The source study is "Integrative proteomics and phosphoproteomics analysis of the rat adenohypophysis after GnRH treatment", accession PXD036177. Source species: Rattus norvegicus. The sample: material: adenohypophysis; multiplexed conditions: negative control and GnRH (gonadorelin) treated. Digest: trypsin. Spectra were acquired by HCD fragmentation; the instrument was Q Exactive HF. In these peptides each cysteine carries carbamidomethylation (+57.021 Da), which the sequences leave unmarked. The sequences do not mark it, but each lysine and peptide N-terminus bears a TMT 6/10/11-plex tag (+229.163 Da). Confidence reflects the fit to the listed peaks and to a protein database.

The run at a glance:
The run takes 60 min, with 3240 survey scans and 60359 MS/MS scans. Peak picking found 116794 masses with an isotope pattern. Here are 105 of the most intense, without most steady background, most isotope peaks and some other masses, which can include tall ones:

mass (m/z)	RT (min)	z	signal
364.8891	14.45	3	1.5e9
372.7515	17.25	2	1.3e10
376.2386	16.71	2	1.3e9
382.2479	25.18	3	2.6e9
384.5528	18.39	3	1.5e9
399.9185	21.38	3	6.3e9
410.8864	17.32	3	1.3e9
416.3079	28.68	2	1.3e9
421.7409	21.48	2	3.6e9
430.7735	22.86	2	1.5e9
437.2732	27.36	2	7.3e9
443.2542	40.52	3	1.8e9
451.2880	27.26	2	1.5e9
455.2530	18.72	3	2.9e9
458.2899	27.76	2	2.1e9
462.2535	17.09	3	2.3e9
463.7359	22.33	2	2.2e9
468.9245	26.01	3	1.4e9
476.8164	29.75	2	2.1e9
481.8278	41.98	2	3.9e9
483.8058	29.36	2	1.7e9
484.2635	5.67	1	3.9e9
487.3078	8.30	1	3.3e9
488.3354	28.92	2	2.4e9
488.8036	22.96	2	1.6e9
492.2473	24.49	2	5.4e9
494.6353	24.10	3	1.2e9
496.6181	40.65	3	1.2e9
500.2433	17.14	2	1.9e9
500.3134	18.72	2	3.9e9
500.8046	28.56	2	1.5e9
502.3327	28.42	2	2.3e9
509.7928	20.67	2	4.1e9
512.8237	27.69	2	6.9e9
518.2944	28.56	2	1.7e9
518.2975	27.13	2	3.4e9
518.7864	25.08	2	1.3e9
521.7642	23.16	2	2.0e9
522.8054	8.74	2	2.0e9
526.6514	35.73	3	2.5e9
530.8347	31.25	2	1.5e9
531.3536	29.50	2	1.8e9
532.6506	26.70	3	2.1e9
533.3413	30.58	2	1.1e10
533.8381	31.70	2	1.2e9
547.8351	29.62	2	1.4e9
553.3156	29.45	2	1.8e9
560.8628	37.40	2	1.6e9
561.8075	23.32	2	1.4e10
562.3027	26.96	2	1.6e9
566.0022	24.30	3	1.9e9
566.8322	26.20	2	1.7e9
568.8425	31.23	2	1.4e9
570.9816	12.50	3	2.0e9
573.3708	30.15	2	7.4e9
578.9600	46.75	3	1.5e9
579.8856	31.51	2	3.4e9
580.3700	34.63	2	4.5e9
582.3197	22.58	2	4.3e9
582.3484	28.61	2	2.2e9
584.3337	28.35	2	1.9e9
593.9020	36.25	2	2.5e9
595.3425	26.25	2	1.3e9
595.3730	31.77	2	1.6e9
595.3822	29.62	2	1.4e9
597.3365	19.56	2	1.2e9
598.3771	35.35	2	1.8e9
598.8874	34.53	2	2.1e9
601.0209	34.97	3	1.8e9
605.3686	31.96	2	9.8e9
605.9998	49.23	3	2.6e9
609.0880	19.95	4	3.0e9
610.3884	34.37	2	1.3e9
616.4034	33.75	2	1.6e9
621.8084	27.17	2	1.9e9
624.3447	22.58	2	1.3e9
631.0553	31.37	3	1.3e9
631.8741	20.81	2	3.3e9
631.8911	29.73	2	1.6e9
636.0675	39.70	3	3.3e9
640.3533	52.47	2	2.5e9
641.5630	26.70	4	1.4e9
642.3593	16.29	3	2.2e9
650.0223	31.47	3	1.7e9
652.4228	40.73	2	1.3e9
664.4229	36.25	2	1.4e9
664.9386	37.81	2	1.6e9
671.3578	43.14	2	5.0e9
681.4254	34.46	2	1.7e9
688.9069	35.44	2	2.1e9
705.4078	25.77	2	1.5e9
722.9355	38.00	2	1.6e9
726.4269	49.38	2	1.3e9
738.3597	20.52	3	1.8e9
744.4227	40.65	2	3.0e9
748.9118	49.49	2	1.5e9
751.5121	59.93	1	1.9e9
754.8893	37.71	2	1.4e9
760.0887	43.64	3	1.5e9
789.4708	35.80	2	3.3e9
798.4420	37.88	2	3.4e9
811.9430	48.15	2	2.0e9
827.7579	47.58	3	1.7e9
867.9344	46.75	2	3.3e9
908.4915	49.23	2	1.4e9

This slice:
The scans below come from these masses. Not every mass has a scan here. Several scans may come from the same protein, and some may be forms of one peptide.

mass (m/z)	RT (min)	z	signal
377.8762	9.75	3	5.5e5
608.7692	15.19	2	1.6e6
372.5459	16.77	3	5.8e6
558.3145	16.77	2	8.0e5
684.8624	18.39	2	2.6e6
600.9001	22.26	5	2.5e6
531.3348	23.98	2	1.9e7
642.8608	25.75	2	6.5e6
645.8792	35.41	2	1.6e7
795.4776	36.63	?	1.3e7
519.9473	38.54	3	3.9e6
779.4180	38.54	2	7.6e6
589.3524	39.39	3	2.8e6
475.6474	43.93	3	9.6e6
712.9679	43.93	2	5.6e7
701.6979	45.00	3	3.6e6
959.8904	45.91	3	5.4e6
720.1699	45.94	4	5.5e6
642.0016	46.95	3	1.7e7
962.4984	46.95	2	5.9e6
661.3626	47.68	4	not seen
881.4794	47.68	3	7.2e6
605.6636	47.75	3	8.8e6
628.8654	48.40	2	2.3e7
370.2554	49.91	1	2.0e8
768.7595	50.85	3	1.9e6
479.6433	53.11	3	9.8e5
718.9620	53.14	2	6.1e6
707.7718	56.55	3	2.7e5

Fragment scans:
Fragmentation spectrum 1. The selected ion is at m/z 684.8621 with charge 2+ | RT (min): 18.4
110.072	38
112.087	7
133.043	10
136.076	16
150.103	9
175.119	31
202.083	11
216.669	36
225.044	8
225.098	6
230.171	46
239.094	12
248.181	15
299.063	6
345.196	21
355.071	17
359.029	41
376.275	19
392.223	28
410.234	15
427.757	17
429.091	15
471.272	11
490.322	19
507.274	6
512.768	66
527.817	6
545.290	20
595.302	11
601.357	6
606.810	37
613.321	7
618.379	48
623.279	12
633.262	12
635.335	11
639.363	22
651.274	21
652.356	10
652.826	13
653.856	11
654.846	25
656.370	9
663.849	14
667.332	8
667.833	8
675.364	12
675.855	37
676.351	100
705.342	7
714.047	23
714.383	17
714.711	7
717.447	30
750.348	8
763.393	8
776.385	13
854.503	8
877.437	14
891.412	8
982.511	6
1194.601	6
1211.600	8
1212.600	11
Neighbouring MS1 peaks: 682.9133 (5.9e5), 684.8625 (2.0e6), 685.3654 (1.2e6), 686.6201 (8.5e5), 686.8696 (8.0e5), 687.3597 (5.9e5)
Top hit: DWHRPCLR 0.80
Assignments: 676.351 [p-17^2], 512.768 [y7^2], 230.171 [intact tag], 110.072 [imm H], 675.855 [p-18^2], 175.119 [y1], 345.196 [b1], 545.290 [y4], 133.043 [imm C(cam)], 112.087 [imm R-17], 1194.601 [b7]

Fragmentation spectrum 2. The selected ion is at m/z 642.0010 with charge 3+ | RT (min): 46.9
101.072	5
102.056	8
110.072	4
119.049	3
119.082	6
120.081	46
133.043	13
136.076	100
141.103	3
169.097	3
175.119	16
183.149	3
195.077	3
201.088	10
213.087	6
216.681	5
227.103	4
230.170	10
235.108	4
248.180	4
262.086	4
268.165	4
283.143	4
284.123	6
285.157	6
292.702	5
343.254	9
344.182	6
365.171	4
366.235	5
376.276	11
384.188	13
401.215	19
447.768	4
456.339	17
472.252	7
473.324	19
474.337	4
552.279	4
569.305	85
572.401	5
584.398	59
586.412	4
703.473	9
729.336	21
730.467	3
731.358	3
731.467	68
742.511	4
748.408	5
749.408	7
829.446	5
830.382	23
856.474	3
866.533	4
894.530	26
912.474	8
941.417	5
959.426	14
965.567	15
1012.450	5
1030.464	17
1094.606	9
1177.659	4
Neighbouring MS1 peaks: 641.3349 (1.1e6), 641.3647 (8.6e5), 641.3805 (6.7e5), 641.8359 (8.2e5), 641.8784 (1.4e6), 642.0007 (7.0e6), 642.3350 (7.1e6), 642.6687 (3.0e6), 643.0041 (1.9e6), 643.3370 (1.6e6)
Top hit: LLQFYAETCPAPER 0.99
Assignments: 136.076 [imm Y], 569.305 [y5], 731.467 [b4], 584.398 [b3], 120.081 [imm F], 894.530 [b5], 830.382 [y7], 729.336 [y6], 401.215 [y3], 1030.464 [y9], 456.339 [b2], 175.119 [y1], 965.567 [b6], 959.426 [y8], 133.043 [imm C(cam)], 384.188 [y3-17], 201.088 [internal AE], 230.170 [intact tag], 343.254 [b1], 703.473 [a4], 1094.606 [b7], 102.056 [imm E], 472.252 [y4], 285.157 [y5^2], 1012.450 [y9-18], 941.417 [y8-18], 101.072 [imm Q], 552.279 [y5-17], 262.086 [internal TC], 227.103 [internal PE], 866.533 [a5], 365.171 [y6^2], 235.108 [internal YA], 169.097 [internal PA], 141.103 [internal PA-28]

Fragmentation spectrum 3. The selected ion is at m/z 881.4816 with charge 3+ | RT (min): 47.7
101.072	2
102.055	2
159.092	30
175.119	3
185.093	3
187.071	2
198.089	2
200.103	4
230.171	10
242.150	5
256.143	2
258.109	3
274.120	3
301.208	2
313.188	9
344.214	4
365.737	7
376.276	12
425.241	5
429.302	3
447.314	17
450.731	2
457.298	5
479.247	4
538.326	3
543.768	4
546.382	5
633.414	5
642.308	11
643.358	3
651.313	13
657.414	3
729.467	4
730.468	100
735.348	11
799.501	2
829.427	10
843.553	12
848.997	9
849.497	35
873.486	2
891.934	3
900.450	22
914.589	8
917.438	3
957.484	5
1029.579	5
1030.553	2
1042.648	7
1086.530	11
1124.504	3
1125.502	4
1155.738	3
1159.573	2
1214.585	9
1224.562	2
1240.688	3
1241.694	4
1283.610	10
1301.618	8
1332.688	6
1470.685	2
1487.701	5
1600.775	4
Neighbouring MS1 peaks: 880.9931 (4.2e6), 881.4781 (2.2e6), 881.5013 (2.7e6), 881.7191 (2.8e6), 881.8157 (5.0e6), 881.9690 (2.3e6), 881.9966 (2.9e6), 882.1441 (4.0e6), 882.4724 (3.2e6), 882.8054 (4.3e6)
Top hit: ATGPSGEAGEQSWIQALPSVAK 0.99
Assignments: 730.468 [y5], 159.092 [imm W], 447.314 [y2], 376.276 [y1], 843.553 [y6], 1086.530 [b10], 829.427 [b7], 230.171 [intact tag], 1283.610 [b12-18], 313.188 [internal IQA], 1214.585 [b11], 1301.618 [b12], 914.589 [y7], 365.737 [y5^2], 1042.648 [y8], 242.150 [internal IQ], 546.382 [y3], 633.414 [y4], 1487.701 [b13], 957.484 [b9], 200.103 [internal QA], 1600.775 [b14], 274.120 [internal SW], 1155.738 [y9], 429.302 [y2-18], 643.358 [b5], 258.109 [internal EQ], 185.093 [internal PS], 1470.685 [b13-17], 187.071 [internal GE], 102.055 [imm E], 301.208 [b1], 101.072 [imm Q]

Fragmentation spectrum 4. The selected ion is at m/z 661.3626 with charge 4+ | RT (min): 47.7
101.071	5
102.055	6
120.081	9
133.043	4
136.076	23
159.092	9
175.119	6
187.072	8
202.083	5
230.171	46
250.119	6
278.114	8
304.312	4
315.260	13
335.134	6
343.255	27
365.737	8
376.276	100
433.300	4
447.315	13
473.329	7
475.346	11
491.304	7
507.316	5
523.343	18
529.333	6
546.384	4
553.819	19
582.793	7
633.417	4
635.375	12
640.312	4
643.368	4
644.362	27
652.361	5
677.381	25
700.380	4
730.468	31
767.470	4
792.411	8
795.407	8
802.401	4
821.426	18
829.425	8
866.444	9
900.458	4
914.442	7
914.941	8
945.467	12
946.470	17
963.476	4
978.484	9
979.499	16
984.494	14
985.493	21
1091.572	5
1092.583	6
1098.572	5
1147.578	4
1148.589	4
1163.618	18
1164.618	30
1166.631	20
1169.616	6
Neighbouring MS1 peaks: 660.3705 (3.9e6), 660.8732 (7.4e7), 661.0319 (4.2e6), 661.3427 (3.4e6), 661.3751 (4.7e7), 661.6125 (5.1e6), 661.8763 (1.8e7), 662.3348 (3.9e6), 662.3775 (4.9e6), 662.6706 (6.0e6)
The same neutral mass as scan 3, at another charge and at about the same time. Shared peaks include scan 3's b5, b7, y1, y2, y3, y4, y5 and y5^2.
Top hit: ATGPSGEAGEQSWIQALPSVAK 0.90
Assignments: 376.276 [y1], 230.171 [intact tag], 730.468 [y5], 447.315 [y2], 159.092 [imm W], 829.425 [b7], 365.737 [y5^2], 1092.583 [y19^2], 102.055 [imm E], 101.071 [imm Q], 643.368 [b5], 546.384 [y3], 900.458 [b8], 700.380 [b6], 633.417 [y4]

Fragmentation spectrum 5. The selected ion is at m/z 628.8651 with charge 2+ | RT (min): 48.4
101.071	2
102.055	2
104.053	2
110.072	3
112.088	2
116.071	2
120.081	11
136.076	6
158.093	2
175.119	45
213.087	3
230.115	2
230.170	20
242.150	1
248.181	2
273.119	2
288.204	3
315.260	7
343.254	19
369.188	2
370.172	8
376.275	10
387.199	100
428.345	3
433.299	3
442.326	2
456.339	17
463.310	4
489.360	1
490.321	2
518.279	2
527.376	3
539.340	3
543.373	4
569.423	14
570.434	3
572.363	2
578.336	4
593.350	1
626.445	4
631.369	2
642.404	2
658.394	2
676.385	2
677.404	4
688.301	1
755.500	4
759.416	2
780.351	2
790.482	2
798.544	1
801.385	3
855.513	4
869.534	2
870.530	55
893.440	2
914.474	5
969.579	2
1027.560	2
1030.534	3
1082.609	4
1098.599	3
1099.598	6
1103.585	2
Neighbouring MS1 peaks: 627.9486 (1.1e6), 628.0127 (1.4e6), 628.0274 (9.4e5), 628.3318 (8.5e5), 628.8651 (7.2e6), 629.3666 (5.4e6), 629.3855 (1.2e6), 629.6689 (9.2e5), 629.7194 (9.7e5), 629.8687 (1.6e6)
Top hit: LILWDPDR 0.99
Assignments: 387.199 [y3], 870.530 [b5], 175.119 [y1], 230.170 [intact tag], 343.254 [b1], 456.339 [b2], 569.423 [b3], 370.172 [y3-17], 315.260 [a1], 914.474 [y7], 755.500 [b4], 1082.609 [b7], 213.087 [internal DP], 801.385 [y6], 428.345 [a2], 158.093 [y1-17], 112.088 [imm R-17], 273.119 [y2-17], 369.188 [y3-18], 688.301 [y5]

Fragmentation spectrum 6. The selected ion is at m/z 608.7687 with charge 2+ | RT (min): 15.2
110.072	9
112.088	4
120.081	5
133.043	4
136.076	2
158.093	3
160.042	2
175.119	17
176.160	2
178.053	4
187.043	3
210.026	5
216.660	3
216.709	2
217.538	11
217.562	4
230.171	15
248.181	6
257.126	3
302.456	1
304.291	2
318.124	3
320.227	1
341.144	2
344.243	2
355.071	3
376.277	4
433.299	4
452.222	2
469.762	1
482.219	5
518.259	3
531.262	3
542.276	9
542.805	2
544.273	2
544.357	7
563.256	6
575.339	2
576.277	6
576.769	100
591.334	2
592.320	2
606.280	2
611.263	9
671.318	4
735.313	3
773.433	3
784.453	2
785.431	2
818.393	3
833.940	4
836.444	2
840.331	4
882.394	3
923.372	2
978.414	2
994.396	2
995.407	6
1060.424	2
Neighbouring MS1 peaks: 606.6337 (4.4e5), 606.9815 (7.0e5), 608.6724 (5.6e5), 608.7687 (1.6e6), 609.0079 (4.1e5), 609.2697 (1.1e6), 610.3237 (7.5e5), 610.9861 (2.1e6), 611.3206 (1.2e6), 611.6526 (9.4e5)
Top hit: M[Oxidation]GGDEFCR 0.99
Assignments: 576.769 [p-64^2], 175.119 [y1], 230.171 [intact tag], 542.276 [b4-64], 611.263 [y4], 482.219 [y3], 120.081 [imm F], 671.318 [b5-64], 840.331 [y7], 133.043 [imm C(cam)], 112.088 [imm R-17], 158.093 [y1-17], 318.124 [y2-17], 818.393 [b6-64], 882.394 [b6], 735.313 [b5], 606.280 [b4]

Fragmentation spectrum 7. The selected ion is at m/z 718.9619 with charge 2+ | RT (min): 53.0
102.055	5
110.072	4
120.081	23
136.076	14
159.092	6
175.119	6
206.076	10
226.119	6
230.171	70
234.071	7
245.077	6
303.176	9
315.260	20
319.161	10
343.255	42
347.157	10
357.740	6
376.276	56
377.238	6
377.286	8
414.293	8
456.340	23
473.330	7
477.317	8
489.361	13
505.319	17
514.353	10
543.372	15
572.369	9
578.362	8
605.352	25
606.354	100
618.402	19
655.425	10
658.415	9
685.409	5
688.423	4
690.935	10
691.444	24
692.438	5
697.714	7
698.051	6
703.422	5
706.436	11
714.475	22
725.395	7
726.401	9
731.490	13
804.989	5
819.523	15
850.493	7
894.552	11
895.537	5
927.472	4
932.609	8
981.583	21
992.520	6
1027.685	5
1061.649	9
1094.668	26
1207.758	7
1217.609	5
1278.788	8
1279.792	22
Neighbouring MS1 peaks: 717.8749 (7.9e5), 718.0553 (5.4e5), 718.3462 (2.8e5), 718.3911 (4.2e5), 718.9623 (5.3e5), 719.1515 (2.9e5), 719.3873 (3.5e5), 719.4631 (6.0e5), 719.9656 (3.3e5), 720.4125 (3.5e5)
Top hit: ILSYLLEK 0.95 or IISYLIEK 0.05
Leucine and isoleucine cannot be told apart here.
Assignments (first sequence): 230.171 [intact tag], 376.276 [y1], 343.255 [b1], 1094.668 [y7], 456.340 [b2], 981.583 [y6], 315.260 [a1], 618.402 [y3], 505.319 [y2], 819.523 [b5], 543.372 [b3], 136.076 [imm Y], 731.490 [y4], 706.436 [b4], 894.552 [y5], 1061.649 [b7], 932.609 [b6], 102.055 [imm E], 688.423 [b4-18]

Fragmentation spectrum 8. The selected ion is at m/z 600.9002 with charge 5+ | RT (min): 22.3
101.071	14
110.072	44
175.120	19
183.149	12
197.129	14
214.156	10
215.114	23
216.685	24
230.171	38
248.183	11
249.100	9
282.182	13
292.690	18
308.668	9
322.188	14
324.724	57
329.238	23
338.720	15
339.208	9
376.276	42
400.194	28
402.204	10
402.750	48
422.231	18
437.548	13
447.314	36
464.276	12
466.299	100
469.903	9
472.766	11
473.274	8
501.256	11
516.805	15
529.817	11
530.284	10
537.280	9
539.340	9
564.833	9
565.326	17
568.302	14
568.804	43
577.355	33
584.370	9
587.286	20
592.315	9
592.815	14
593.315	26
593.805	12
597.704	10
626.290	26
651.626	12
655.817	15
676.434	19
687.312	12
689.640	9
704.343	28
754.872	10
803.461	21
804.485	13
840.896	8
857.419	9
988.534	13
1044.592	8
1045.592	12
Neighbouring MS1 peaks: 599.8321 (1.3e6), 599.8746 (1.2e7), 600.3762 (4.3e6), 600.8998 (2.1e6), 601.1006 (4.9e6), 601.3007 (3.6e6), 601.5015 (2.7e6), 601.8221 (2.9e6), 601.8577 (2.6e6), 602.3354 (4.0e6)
Top hit: VHPLQIDQCGDTPHNTDGSDHAK 0.99
Assignments: 466.299 [b2], 402.750 [b5^2], 110.072 [imm H], 376.276 [y1], 230.171 [intact tag], 447.314 [y2], 704.343 [y11^2], 329.238 [b1], 587.286 [y9^2], 676.434 [b4], 292.690 [y3^2], 422.231 [y6^2], 516.805 [b7^2], 655.817 [y10^2], 338.720 [b4^2], 101.071 [imm Q], 282.182 [b3^2], 437.548 [y10^3], 804.485 [b5], 754.872 [y12^2], 584.370 [y3], 469.903 [y11^3], 840.896 [y14^2]

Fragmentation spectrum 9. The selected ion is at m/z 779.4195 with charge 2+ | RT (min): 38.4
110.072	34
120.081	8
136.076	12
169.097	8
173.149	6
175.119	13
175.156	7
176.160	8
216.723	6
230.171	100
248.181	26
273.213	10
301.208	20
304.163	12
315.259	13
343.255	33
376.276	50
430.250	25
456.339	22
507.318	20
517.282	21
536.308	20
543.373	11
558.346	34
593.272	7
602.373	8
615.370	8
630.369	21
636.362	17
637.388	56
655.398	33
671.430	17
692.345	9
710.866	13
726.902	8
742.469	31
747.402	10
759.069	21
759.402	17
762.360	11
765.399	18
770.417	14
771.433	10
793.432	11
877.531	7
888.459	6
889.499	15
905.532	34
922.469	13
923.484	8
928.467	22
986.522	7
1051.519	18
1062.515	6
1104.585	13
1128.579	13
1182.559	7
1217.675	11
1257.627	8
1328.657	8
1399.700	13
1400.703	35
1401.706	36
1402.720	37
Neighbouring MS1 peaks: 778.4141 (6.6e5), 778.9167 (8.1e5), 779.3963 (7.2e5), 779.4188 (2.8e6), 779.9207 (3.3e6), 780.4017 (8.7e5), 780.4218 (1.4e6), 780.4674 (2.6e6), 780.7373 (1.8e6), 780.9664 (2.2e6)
Top hit: AESIYEEMK 0.99
Assignments: 230.171 [intact tag], 376.276 [y1], 430.250 [b2], 928.467 [y5], 630.369 [b4], 517.282 [b3], 507.318 [y2], 301.208 [b1], 1051.519 [b7], 765.399 [y4], 636.362 [y3], 770.417 [p-18^2], 922.469 [b6], 1128.579 [y7], 136.076 [imm Y], 793.432 [b5], 273.213 [a1], 602.373 [a4], 1257.627 [y8], 1182.559 [b8]

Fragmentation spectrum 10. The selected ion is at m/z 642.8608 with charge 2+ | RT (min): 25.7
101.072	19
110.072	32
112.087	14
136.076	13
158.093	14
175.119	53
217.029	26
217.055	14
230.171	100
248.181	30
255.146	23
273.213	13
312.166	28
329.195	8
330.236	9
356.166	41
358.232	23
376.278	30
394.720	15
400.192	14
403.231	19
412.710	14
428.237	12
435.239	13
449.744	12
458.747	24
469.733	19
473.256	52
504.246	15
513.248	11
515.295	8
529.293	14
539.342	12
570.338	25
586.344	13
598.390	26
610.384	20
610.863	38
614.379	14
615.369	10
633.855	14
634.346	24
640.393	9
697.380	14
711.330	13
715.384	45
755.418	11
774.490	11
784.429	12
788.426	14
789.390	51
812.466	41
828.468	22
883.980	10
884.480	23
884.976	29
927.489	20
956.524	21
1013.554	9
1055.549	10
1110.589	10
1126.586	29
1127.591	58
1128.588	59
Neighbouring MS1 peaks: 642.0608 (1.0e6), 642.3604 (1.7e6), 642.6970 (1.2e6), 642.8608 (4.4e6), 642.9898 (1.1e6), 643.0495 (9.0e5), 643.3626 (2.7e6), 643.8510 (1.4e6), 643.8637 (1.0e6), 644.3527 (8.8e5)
Top hit: QDLEIQGPR 0.99
Assignments: 230.171 [intact tag], 175.119 [y1], 473.256 [b2], 715.384 [b4], 812.466 [y7], 312.166 [y3-17], 570.338 [y5], 634.346 [p-17^2], 255.146 [y2-17], 358.232 [b1], 828.468 [b5], 956.524 [b6], 927.489 [y8], 101.072 [imm Q], 697.380 [b4-18], 112.087 [imm R-17], 158.093 [y1-17], 633.855 [p-18^2], 586.344 [b3], 1110.589 [b8], 1013.554 [b7], 330.236 [a1], 329.195 [y3]

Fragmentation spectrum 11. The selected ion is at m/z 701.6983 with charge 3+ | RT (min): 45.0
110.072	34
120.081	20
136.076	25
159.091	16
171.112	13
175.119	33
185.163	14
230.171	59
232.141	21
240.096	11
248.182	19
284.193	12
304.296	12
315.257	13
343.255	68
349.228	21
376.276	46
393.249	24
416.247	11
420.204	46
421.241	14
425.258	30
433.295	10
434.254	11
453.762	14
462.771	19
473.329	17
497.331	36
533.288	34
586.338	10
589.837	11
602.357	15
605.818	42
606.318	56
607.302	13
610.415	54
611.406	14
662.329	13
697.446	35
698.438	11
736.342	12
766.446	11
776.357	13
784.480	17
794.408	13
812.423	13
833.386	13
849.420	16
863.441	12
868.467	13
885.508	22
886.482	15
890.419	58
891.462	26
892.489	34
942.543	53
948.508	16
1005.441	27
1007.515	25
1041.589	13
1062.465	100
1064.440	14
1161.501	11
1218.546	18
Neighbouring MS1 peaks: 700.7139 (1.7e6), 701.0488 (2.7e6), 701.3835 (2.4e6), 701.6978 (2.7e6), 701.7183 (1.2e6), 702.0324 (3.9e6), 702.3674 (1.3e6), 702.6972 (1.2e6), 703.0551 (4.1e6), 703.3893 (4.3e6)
Top hit: IPGISSTGVGDGGNELGMGR 0.99
Assignments: 1062.465 [y11], 343.255 [b1], 230.171 [intact tag], 890.419 [y9], 610.415 [b4], 942.543 [b8], 420.204 [y4], 497.331 [b3], 697.446 [b5], 533.288 [y5], 175.119 [y1], 1005.441 [y10], 232.141 [y2], 1218.546 [y13], 784.480 [b6], 315.257 [a1], 833.386 [y8], 662.329 [y6], 171.112 [internal GI]

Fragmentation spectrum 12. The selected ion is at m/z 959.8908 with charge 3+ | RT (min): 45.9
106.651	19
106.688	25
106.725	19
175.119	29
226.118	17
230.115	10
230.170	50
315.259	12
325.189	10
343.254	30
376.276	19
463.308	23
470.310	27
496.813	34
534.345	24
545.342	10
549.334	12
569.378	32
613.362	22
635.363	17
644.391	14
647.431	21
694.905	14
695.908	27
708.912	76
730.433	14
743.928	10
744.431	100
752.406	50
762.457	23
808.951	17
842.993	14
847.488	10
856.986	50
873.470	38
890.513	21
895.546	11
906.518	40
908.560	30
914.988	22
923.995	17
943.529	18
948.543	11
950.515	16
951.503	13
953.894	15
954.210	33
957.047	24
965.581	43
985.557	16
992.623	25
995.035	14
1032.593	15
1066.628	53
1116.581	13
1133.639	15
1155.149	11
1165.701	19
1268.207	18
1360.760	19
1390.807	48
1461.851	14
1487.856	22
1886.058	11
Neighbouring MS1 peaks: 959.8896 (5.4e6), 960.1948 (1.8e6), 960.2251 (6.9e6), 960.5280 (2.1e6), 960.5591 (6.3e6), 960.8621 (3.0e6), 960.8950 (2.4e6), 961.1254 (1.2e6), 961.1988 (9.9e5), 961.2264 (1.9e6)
Top hit: IYEKPPTEAPQVTGPIEVPVVR 0.99
Assignments: 744.431 [b9^2], 708.912 [b8^2], 1066.628 [y10], 230.170 [intact tag], 856.986 [b11^2], 1390.807 [y13], 965.581 [y9], 906.518 [b12^2], 496.813 [b4^2], 954.210 [p-17^3], 569.378 [y5], 908.560 [y8], 343.254 [b1], 175.119 [y1], 695.908 [y13^2], 470.310 [y4], 992.623 [b4], 957.047 [b13^2], 1487.856 [b9], 1165.701 [y11], 1268.207 [y21^2], 943.529 [y18^2], 226.118 [internal PQ], 635.363 [b3], 985.557 [b14^2], 953.894 [p-18^3], 1461.851 [y14], 644.391 [b7^2], 315.259 [a1], 1155.149 [b17^2], 1886.058 [y18], 545.342 [b5^2], 325.189 [internal PQV]

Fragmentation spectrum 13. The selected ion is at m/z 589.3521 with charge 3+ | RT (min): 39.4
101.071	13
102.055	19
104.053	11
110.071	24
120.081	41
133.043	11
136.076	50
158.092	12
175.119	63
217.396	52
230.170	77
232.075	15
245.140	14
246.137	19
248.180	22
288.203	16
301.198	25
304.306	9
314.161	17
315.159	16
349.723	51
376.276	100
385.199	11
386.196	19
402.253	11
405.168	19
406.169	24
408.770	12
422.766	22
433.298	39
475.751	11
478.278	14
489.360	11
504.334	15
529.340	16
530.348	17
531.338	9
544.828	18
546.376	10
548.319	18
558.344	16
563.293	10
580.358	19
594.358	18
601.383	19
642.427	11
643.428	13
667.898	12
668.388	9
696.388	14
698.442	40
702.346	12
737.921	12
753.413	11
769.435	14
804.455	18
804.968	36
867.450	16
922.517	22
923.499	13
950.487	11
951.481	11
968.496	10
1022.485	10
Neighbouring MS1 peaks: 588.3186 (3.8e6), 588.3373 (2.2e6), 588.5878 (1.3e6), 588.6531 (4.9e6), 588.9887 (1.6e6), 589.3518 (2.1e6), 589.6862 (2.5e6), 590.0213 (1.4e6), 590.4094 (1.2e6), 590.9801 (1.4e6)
Top hit: QKEPFVFASVR 0.98
Assignments: 230.170 [intact tag], 175.119 [y1], 120.081 [imm F], 422.766 [b3^2], 922.517 [y8], 102.055 [imm E], 544.828 [b5^2], 594.358 [b6^2], 696.388 [y10-17^2], 101.071 [imm Q], 737.921 [b9-18^2], 667.898 [b7^2], 158.092 [y1-17]

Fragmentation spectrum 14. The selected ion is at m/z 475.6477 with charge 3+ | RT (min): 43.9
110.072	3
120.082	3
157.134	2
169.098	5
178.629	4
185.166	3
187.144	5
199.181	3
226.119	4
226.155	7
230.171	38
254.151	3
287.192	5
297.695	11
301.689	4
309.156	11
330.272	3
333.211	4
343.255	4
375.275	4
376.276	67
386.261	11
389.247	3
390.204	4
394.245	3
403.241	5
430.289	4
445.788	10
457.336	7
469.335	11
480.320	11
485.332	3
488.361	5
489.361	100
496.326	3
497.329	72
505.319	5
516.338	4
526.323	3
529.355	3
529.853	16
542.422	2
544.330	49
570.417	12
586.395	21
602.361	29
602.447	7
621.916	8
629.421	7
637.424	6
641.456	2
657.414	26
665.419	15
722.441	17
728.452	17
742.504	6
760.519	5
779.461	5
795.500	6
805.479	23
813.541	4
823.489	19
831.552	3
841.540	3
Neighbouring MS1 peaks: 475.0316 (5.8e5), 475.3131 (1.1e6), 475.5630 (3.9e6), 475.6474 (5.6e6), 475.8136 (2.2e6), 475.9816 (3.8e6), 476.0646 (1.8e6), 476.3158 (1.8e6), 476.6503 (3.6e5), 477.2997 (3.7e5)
Top hit: GPLPAGTILK 0.99
Assignments: 489.361 [y2], 497.329 [b3], 376.276 [y1], 230.171 [intact tag], 805.479 [b7-18], 823.489 [b7], 722.441 [b6], 665.419 [b5], 469.335 [a3], 602.447 [y3], 637.424 [a5], 742.504 [y5-18], 760.519 [y5], 287.192 [b1], 169.098 [internal PA], 226.119 [internal PAG], 813.541 [y6-18], 831.552 [y6]
Apparently also in the isolation window: LSNLALVKPEK (4+), giving 430.289 [b2], 505.319 [y2], 544.330 [b3], 657.414 [b4], 728.452 [b5], 841.540 [b6]

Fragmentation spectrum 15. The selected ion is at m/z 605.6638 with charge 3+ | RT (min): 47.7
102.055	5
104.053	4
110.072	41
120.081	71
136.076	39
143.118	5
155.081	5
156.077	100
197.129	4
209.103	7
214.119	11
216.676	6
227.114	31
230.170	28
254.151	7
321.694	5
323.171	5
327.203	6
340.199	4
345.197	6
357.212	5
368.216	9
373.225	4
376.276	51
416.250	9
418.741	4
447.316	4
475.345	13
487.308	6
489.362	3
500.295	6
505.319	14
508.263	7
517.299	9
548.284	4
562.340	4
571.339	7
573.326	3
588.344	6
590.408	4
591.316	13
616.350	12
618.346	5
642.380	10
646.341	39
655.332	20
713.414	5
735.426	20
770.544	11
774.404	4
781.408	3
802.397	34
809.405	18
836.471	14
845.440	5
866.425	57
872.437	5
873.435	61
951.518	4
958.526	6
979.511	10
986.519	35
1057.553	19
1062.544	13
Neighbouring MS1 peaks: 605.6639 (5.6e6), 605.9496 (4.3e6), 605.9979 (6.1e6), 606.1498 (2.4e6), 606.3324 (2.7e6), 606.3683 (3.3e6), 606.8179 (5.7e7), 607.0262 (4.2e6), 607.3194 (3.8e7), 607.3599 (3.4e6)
Top hit: WTEYGLTFT[Dehydrated]EK 0.85
Assignments: 120.081 [imm F], 866.425 [b5], 376.276 [y1], 136.076 [imm Y], 646.341 [b3], 230.170 [intact tag], 735.426 [y4], 809.405 [b4], 836.471 [y5], 505.319 [y2], 1062.544 [b7-18], 979.511 [b6], 368.216 [y4^2], 517.299 [b2], 416.250 [b1], 487.308 [y2-18], 102.055 [imm E], 618.346 [a3], 951.518 [a6], 418.741 [y5^2], 781.408 [a4]

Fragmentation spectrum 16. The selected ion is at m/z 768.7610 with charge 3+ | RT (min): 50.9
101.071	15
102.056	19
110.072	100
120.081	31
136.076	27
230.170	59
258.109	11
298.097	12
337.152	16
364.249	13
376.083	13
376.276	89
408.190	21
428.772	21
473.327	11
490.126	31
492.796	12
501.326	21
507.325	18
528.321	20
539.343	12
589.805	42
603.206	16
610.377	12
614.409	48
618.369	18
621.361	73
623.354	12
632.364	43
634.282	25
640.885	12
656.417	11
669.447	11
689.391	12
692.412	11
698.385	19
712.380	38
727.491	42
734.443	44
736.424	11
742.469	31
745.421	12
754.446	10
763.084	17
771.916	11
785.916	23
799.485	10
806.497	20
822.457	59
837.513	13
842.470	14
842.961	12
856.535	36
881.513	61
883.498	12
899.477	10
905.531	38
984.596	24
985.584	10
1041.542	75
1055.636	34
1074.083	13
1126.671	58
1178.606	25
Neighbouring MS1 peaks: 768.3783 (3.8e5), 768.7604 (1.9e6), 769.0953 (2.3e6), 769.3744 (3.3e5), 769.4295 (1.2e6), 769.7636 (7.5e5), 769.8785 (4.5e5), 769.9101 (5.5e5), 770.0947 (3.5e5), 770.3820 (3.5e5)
Top hit: SALLLEQAAHCFINMK 0.99
Assignments: 110.072 [imm H], 376.276 [y1], 1041.542 [y6], 621.361 [y3], 881.513 [y5], 230.170 [intact tag], 1126.671 [b9], 614.409 [b4], 734.443 [y4], 632.364 [b10^2], 589.805 [y7^2], 727.491 [b5], 712.380 [b11^2], 856.535 [b6], 1055.636 [b8], 120.081 [imm F], 1178.606 [y7], 984.596 [b7], 785.916 [b12^2], 501.326 [b3], 102.056 [imm E], 763.084 [p-17^3], 101.071 [imm Q], 842.470 [b13^2], 623.354 [b10-18^2], 298.097 [internal HC], 473.327 [a3], 258.109 [internal EQ], 899.477 [b14^2]

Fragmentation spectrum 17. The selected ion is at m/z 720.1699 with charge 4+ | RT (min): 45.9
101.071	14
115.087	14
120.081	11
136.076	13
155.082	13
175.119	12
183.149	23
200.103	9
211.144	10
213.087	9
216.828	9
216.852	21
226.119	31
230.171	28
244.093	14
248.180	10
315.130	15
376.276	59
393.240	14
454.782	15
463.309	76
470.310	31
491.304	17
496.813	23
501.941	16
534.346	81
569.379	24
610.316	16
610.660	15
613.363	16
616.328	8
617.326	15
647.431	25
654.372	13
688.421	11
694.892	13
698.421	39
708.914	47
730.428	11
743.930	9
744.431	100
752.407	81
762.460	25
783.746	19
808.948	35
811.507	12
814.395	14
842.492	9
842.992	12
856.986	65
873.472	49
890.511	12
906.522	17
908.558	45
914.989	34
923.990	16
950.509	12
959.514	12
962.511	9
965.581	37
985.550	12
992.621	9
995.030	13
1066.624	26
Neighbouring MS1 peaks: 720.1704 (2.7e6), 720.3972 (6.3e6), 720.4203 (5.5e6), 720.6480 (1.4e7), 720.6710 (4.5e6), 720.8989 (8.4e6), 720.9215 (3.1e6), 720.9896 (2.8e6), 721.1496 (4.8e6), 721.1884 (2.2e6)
Same neutral mass as scan 12, at another charge and at about the same time. Shared peaks include scan 12's b12^2, b14^2, y1, y4, y5, y8, y9 and y10.
Top hit: IYEKPPTEAPQVTGPIEVPVVR 0.99
Assignments: 744.431 [b9^2], 856.986 [b11^2], 708.914 [b8^2], 908.558 [y8], 698.421 [y6], 965.581 [y9], 470.310 [y4], 230.171 [intact tag], 1066.624 [y10], 569.379 [y5], 496.813 [b4^2], 906.522 [b12^2], 454.782 [y8^2], 101.071 [imm Q], 136.076 [imm Y], 811.507 [y7], 985.550 [b14^2], 175.119 [y1], 992.621 [b4]

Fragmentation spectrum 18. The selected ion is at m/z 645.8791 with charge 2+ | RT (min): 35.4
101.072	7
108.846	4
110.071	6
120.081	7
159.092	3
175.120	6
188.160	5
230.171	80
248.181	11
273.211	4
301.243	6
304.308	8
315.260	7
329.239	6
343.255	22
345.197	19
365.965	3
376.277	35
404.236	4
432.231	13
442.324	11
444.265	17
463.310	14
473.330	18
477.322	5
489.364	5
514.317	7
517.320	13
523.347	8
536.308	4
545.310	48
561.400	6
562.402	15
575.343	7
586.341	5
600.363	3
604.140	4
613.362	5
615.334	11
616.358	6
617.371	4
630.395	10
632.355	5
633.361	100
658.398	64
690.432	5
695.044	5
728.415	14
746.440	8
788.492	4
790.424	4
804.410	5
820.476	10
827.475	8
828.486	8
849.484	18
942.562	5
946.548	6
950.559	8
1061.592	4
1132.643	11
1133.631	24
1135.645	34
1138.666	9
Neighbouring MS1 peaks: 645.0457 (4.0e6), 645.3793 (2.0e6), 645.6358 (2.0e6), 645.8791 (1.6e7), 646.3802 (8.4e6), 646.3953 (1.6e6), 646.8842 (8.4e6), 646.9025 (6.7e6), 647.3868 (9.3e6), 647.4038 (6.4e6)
Top hit: DSLIPCK 0.99
Assignments: 633.361 [y3], 230.171 [intact tag], 658.398 [b4], 545.310 [b3], 376.277 [y1], 345.197 [b1], 432.231 [b2], 517.320 [a3], 746.440 [y4], 536.308 [y2], 404.236 [a2]

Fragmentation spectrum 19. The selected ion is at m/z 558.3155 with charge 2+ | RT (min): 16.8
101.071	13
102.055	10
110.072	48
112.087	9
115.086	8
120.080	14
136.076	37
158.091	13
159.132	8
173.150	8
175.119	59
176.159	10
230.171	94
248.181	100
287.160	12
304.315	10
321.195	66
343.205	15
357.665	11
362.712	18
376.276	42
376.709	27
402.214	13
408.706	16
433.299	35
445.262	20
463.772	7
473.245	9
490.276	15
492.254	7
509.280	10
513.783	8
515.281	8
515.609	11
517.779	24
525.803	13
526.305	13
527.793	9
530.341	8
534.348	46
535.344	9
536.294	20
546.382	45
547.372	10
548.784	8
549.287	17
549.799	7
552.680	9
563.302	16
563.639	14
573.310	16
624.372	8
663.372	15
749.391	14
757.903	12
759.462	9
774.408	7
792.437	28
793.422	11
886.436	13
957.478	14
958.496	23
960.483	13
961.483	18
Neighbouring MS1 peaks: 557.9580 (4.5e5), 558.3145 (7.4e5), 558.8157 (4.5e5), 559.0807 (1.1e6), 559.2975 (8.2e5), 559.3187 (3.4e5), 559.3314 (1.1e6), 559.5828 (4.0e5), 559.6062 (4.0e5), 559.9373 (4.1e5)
Top hit: HSLGMSVR 0.90
Assignments: 230.171 [intact tag], 175.119 [y1], 110.072 [imm H], 549.287 [y5], 343.205 [y3-18], 749.391 [y7], 158.091 [y1-17], 112.087 [imm R-17], 624.372 [b4], 492.254 [y4], 549.799 [p-17^2]

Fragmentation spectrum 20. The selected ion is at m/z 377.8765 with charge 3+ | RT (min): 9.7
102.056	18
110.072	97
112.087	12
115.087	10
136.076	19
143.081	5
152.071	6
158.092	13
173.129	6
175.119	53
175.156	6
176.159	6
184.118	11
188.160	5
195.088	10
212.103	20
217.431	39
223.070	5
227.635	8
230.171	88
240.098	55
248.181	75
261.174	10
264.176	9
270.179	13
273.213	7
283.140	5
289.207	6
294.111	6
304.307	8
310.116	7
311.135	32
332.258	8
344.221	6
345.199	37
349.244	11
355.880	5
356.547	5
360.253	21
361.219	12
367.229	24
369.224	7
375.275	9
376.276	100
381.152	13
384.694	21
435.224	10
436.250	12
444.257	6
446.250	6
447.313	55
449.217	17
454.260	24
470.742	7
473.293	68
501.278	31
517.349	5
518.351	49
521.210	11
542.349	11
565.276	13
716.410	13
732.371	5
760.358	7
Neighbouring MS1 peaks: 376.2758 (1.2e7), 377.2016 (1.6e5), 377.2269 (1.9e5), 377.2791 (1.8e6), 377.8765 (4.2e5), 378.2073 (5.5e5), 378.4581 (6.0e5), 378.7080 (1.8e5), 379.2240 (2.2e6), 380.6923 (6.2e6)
Top hit: HSLGM[Oxidation]SVR 0.98
Assignments: 110.072 [imm H], 230.171 [intact tag], 175.119 [y1], 501.278 [y5-64], 454.260 [b2], 367.229 [b1], 565.276 [y5], 158.092 [y1-17], 112.087 [imm R-17], 361.219 [y3], 436.250 [b2-18], 184.118 [b1^2], 227.635 [b2^2], 444.257 [y4-64], 283.140 [y5^2]

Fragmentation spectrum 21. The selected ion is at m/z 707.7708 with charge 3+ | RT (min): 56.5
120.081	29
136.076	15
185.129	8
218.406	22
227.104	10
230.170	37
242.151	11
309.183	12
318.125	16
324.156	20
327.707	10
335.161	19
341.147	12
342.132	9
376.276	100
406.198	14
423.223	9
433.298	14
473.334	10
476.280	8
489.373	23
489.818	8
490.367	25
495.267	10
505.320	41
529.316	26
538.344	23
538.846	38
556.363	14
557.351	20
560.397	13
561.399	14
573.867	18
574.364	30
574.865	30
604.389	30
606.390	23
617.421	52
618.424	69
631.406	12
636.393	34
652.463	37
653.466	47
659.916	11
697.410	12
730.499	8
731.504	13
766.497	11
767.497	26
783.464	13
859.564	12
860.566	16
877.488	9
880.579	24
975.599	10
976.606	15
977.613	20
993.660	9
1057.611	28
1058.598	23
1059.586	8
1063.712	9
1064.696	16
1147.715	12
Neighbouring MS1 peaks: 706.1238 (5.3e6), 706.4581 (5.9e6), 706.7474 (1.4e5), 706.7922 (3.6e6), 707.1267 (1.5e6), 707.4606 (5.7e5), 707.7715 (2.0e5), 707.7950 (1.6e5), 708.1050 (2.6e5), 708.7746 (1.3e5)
Top hit: N[Deamidated]LVPLLLAPENLVEK 0.95
Assignments: 376.276 [y1], 505.320 [y2], 230.170 [intact tag], 636.393 [b4-18], 604.389 [y3], 1057.611 [y7], 529.316 [y7^2], 767.497 [b5], 880.579 [b6], 557.351 [b3], 1064.696 [b8], 341.147 [internal PEN], 993.660 [b7]

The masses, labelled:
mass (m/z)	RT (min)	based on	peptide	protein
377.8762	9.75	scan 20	HSLGM[Oxidation]SVR	Trappc8
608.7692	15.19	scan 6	M[Oxidation]GGDEFCR	Atl2
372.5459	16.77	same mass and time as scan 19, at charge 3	HSLGMSVR	Trappc8
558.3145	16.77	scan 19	HSLGMSVR	Trappc8
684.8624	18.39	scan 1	DWHRPCLR (uncertain)	Crip2, if the peptide is right
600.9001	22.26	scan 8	VHPLQIDQCGDTPHNTDGSDHAK	Trappc8
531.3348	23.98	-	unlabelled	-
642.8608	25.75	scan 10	QDLEIQGPR	Trappc8
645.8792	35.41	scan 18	DSLIPCK	Mpp2
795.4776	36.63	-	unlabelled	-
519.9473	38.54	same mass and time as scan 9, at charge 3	AESIYEEMK	Trappc8
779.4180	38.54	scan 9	AESIYEEMK	Trappc8
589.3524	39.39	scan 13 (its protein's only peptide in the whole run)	QKEPFVFASVR	Ncdn (rests on one peptide)
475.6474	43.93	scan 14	GPLPAGTILK	Hcfc1
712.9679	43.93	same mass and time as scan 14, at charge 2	GPLPAGTILK	Hcfc1
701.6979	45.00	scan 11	IPGISSTGVGDGGNELGMGR	Dglucy
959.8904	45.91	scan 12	IYEKPPTEAPQVTGPIEVPVVR	Crip2
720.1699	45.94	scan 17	IYEKPPTEAPQVTGPIEVPVVR	Crip2
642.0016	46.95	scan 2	LLQFYAETCPAPER	Myo1c
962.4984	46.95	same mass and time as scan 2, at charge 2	LLQFYAETCPAPER	Myo1c
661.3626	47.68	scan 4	ATGPSGEAGEQSWIQALPSVAK	Dglucy
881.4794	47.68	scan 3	ATGPSGEAGEQSWIQALPSVAK	Dglucy
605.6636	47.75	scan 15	WTEYGLTFT[Dehydrated]EK	Vdac1
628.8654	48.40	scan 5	LILWDPDR	Mpp2
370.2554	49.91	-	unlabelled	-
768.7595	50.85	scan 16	SALLLEQAAHCFINMK	Trappc8
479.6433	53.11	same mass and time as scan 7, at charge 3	ILSYLLEK	Myo1c
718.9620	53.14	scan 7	ILSYLLEK	Myo1c
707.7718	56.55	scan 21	N[Deamidated]LVPLLLAPENLVEK	Atl2

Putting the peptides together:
- Scans 2 and 7: 2 peptides of Unconventional myosin-Ic (Myo1c, Q63355). These scans cover residues 134-147 and 198-205 of its 1044 residues.
- Scans 3, 4 and 11: 2 peptides of D-glutamate cyclase, mitochondrial (Dglucy, D4A9W3). These scans cover residues 486-505 and 562-583 of its 632 residues.
- Scans 5 and 18: 2 peptides of MAGUK p55 subfamily member 2 (Mpp2, D3ZAA9). These scans cover residues 241-247 and 370-377 of its 552 residues.
- Scans 6 and 21: 2 peptides of Atlastin GTPase 2 (Atl2, A0ABK0L7Q4). These scans cover residues 326-340 and 435-442 of its 583 residues.
- Scans 8, 9, 10, 16, 19 and 20: 5 peptides of Trafficking protein particle complex subunit 8 (Trappc8, F1M9W9). These scans cover residues 207-215, 297-319, 545-560, 871-878 and 881-889 of its 1440 residues.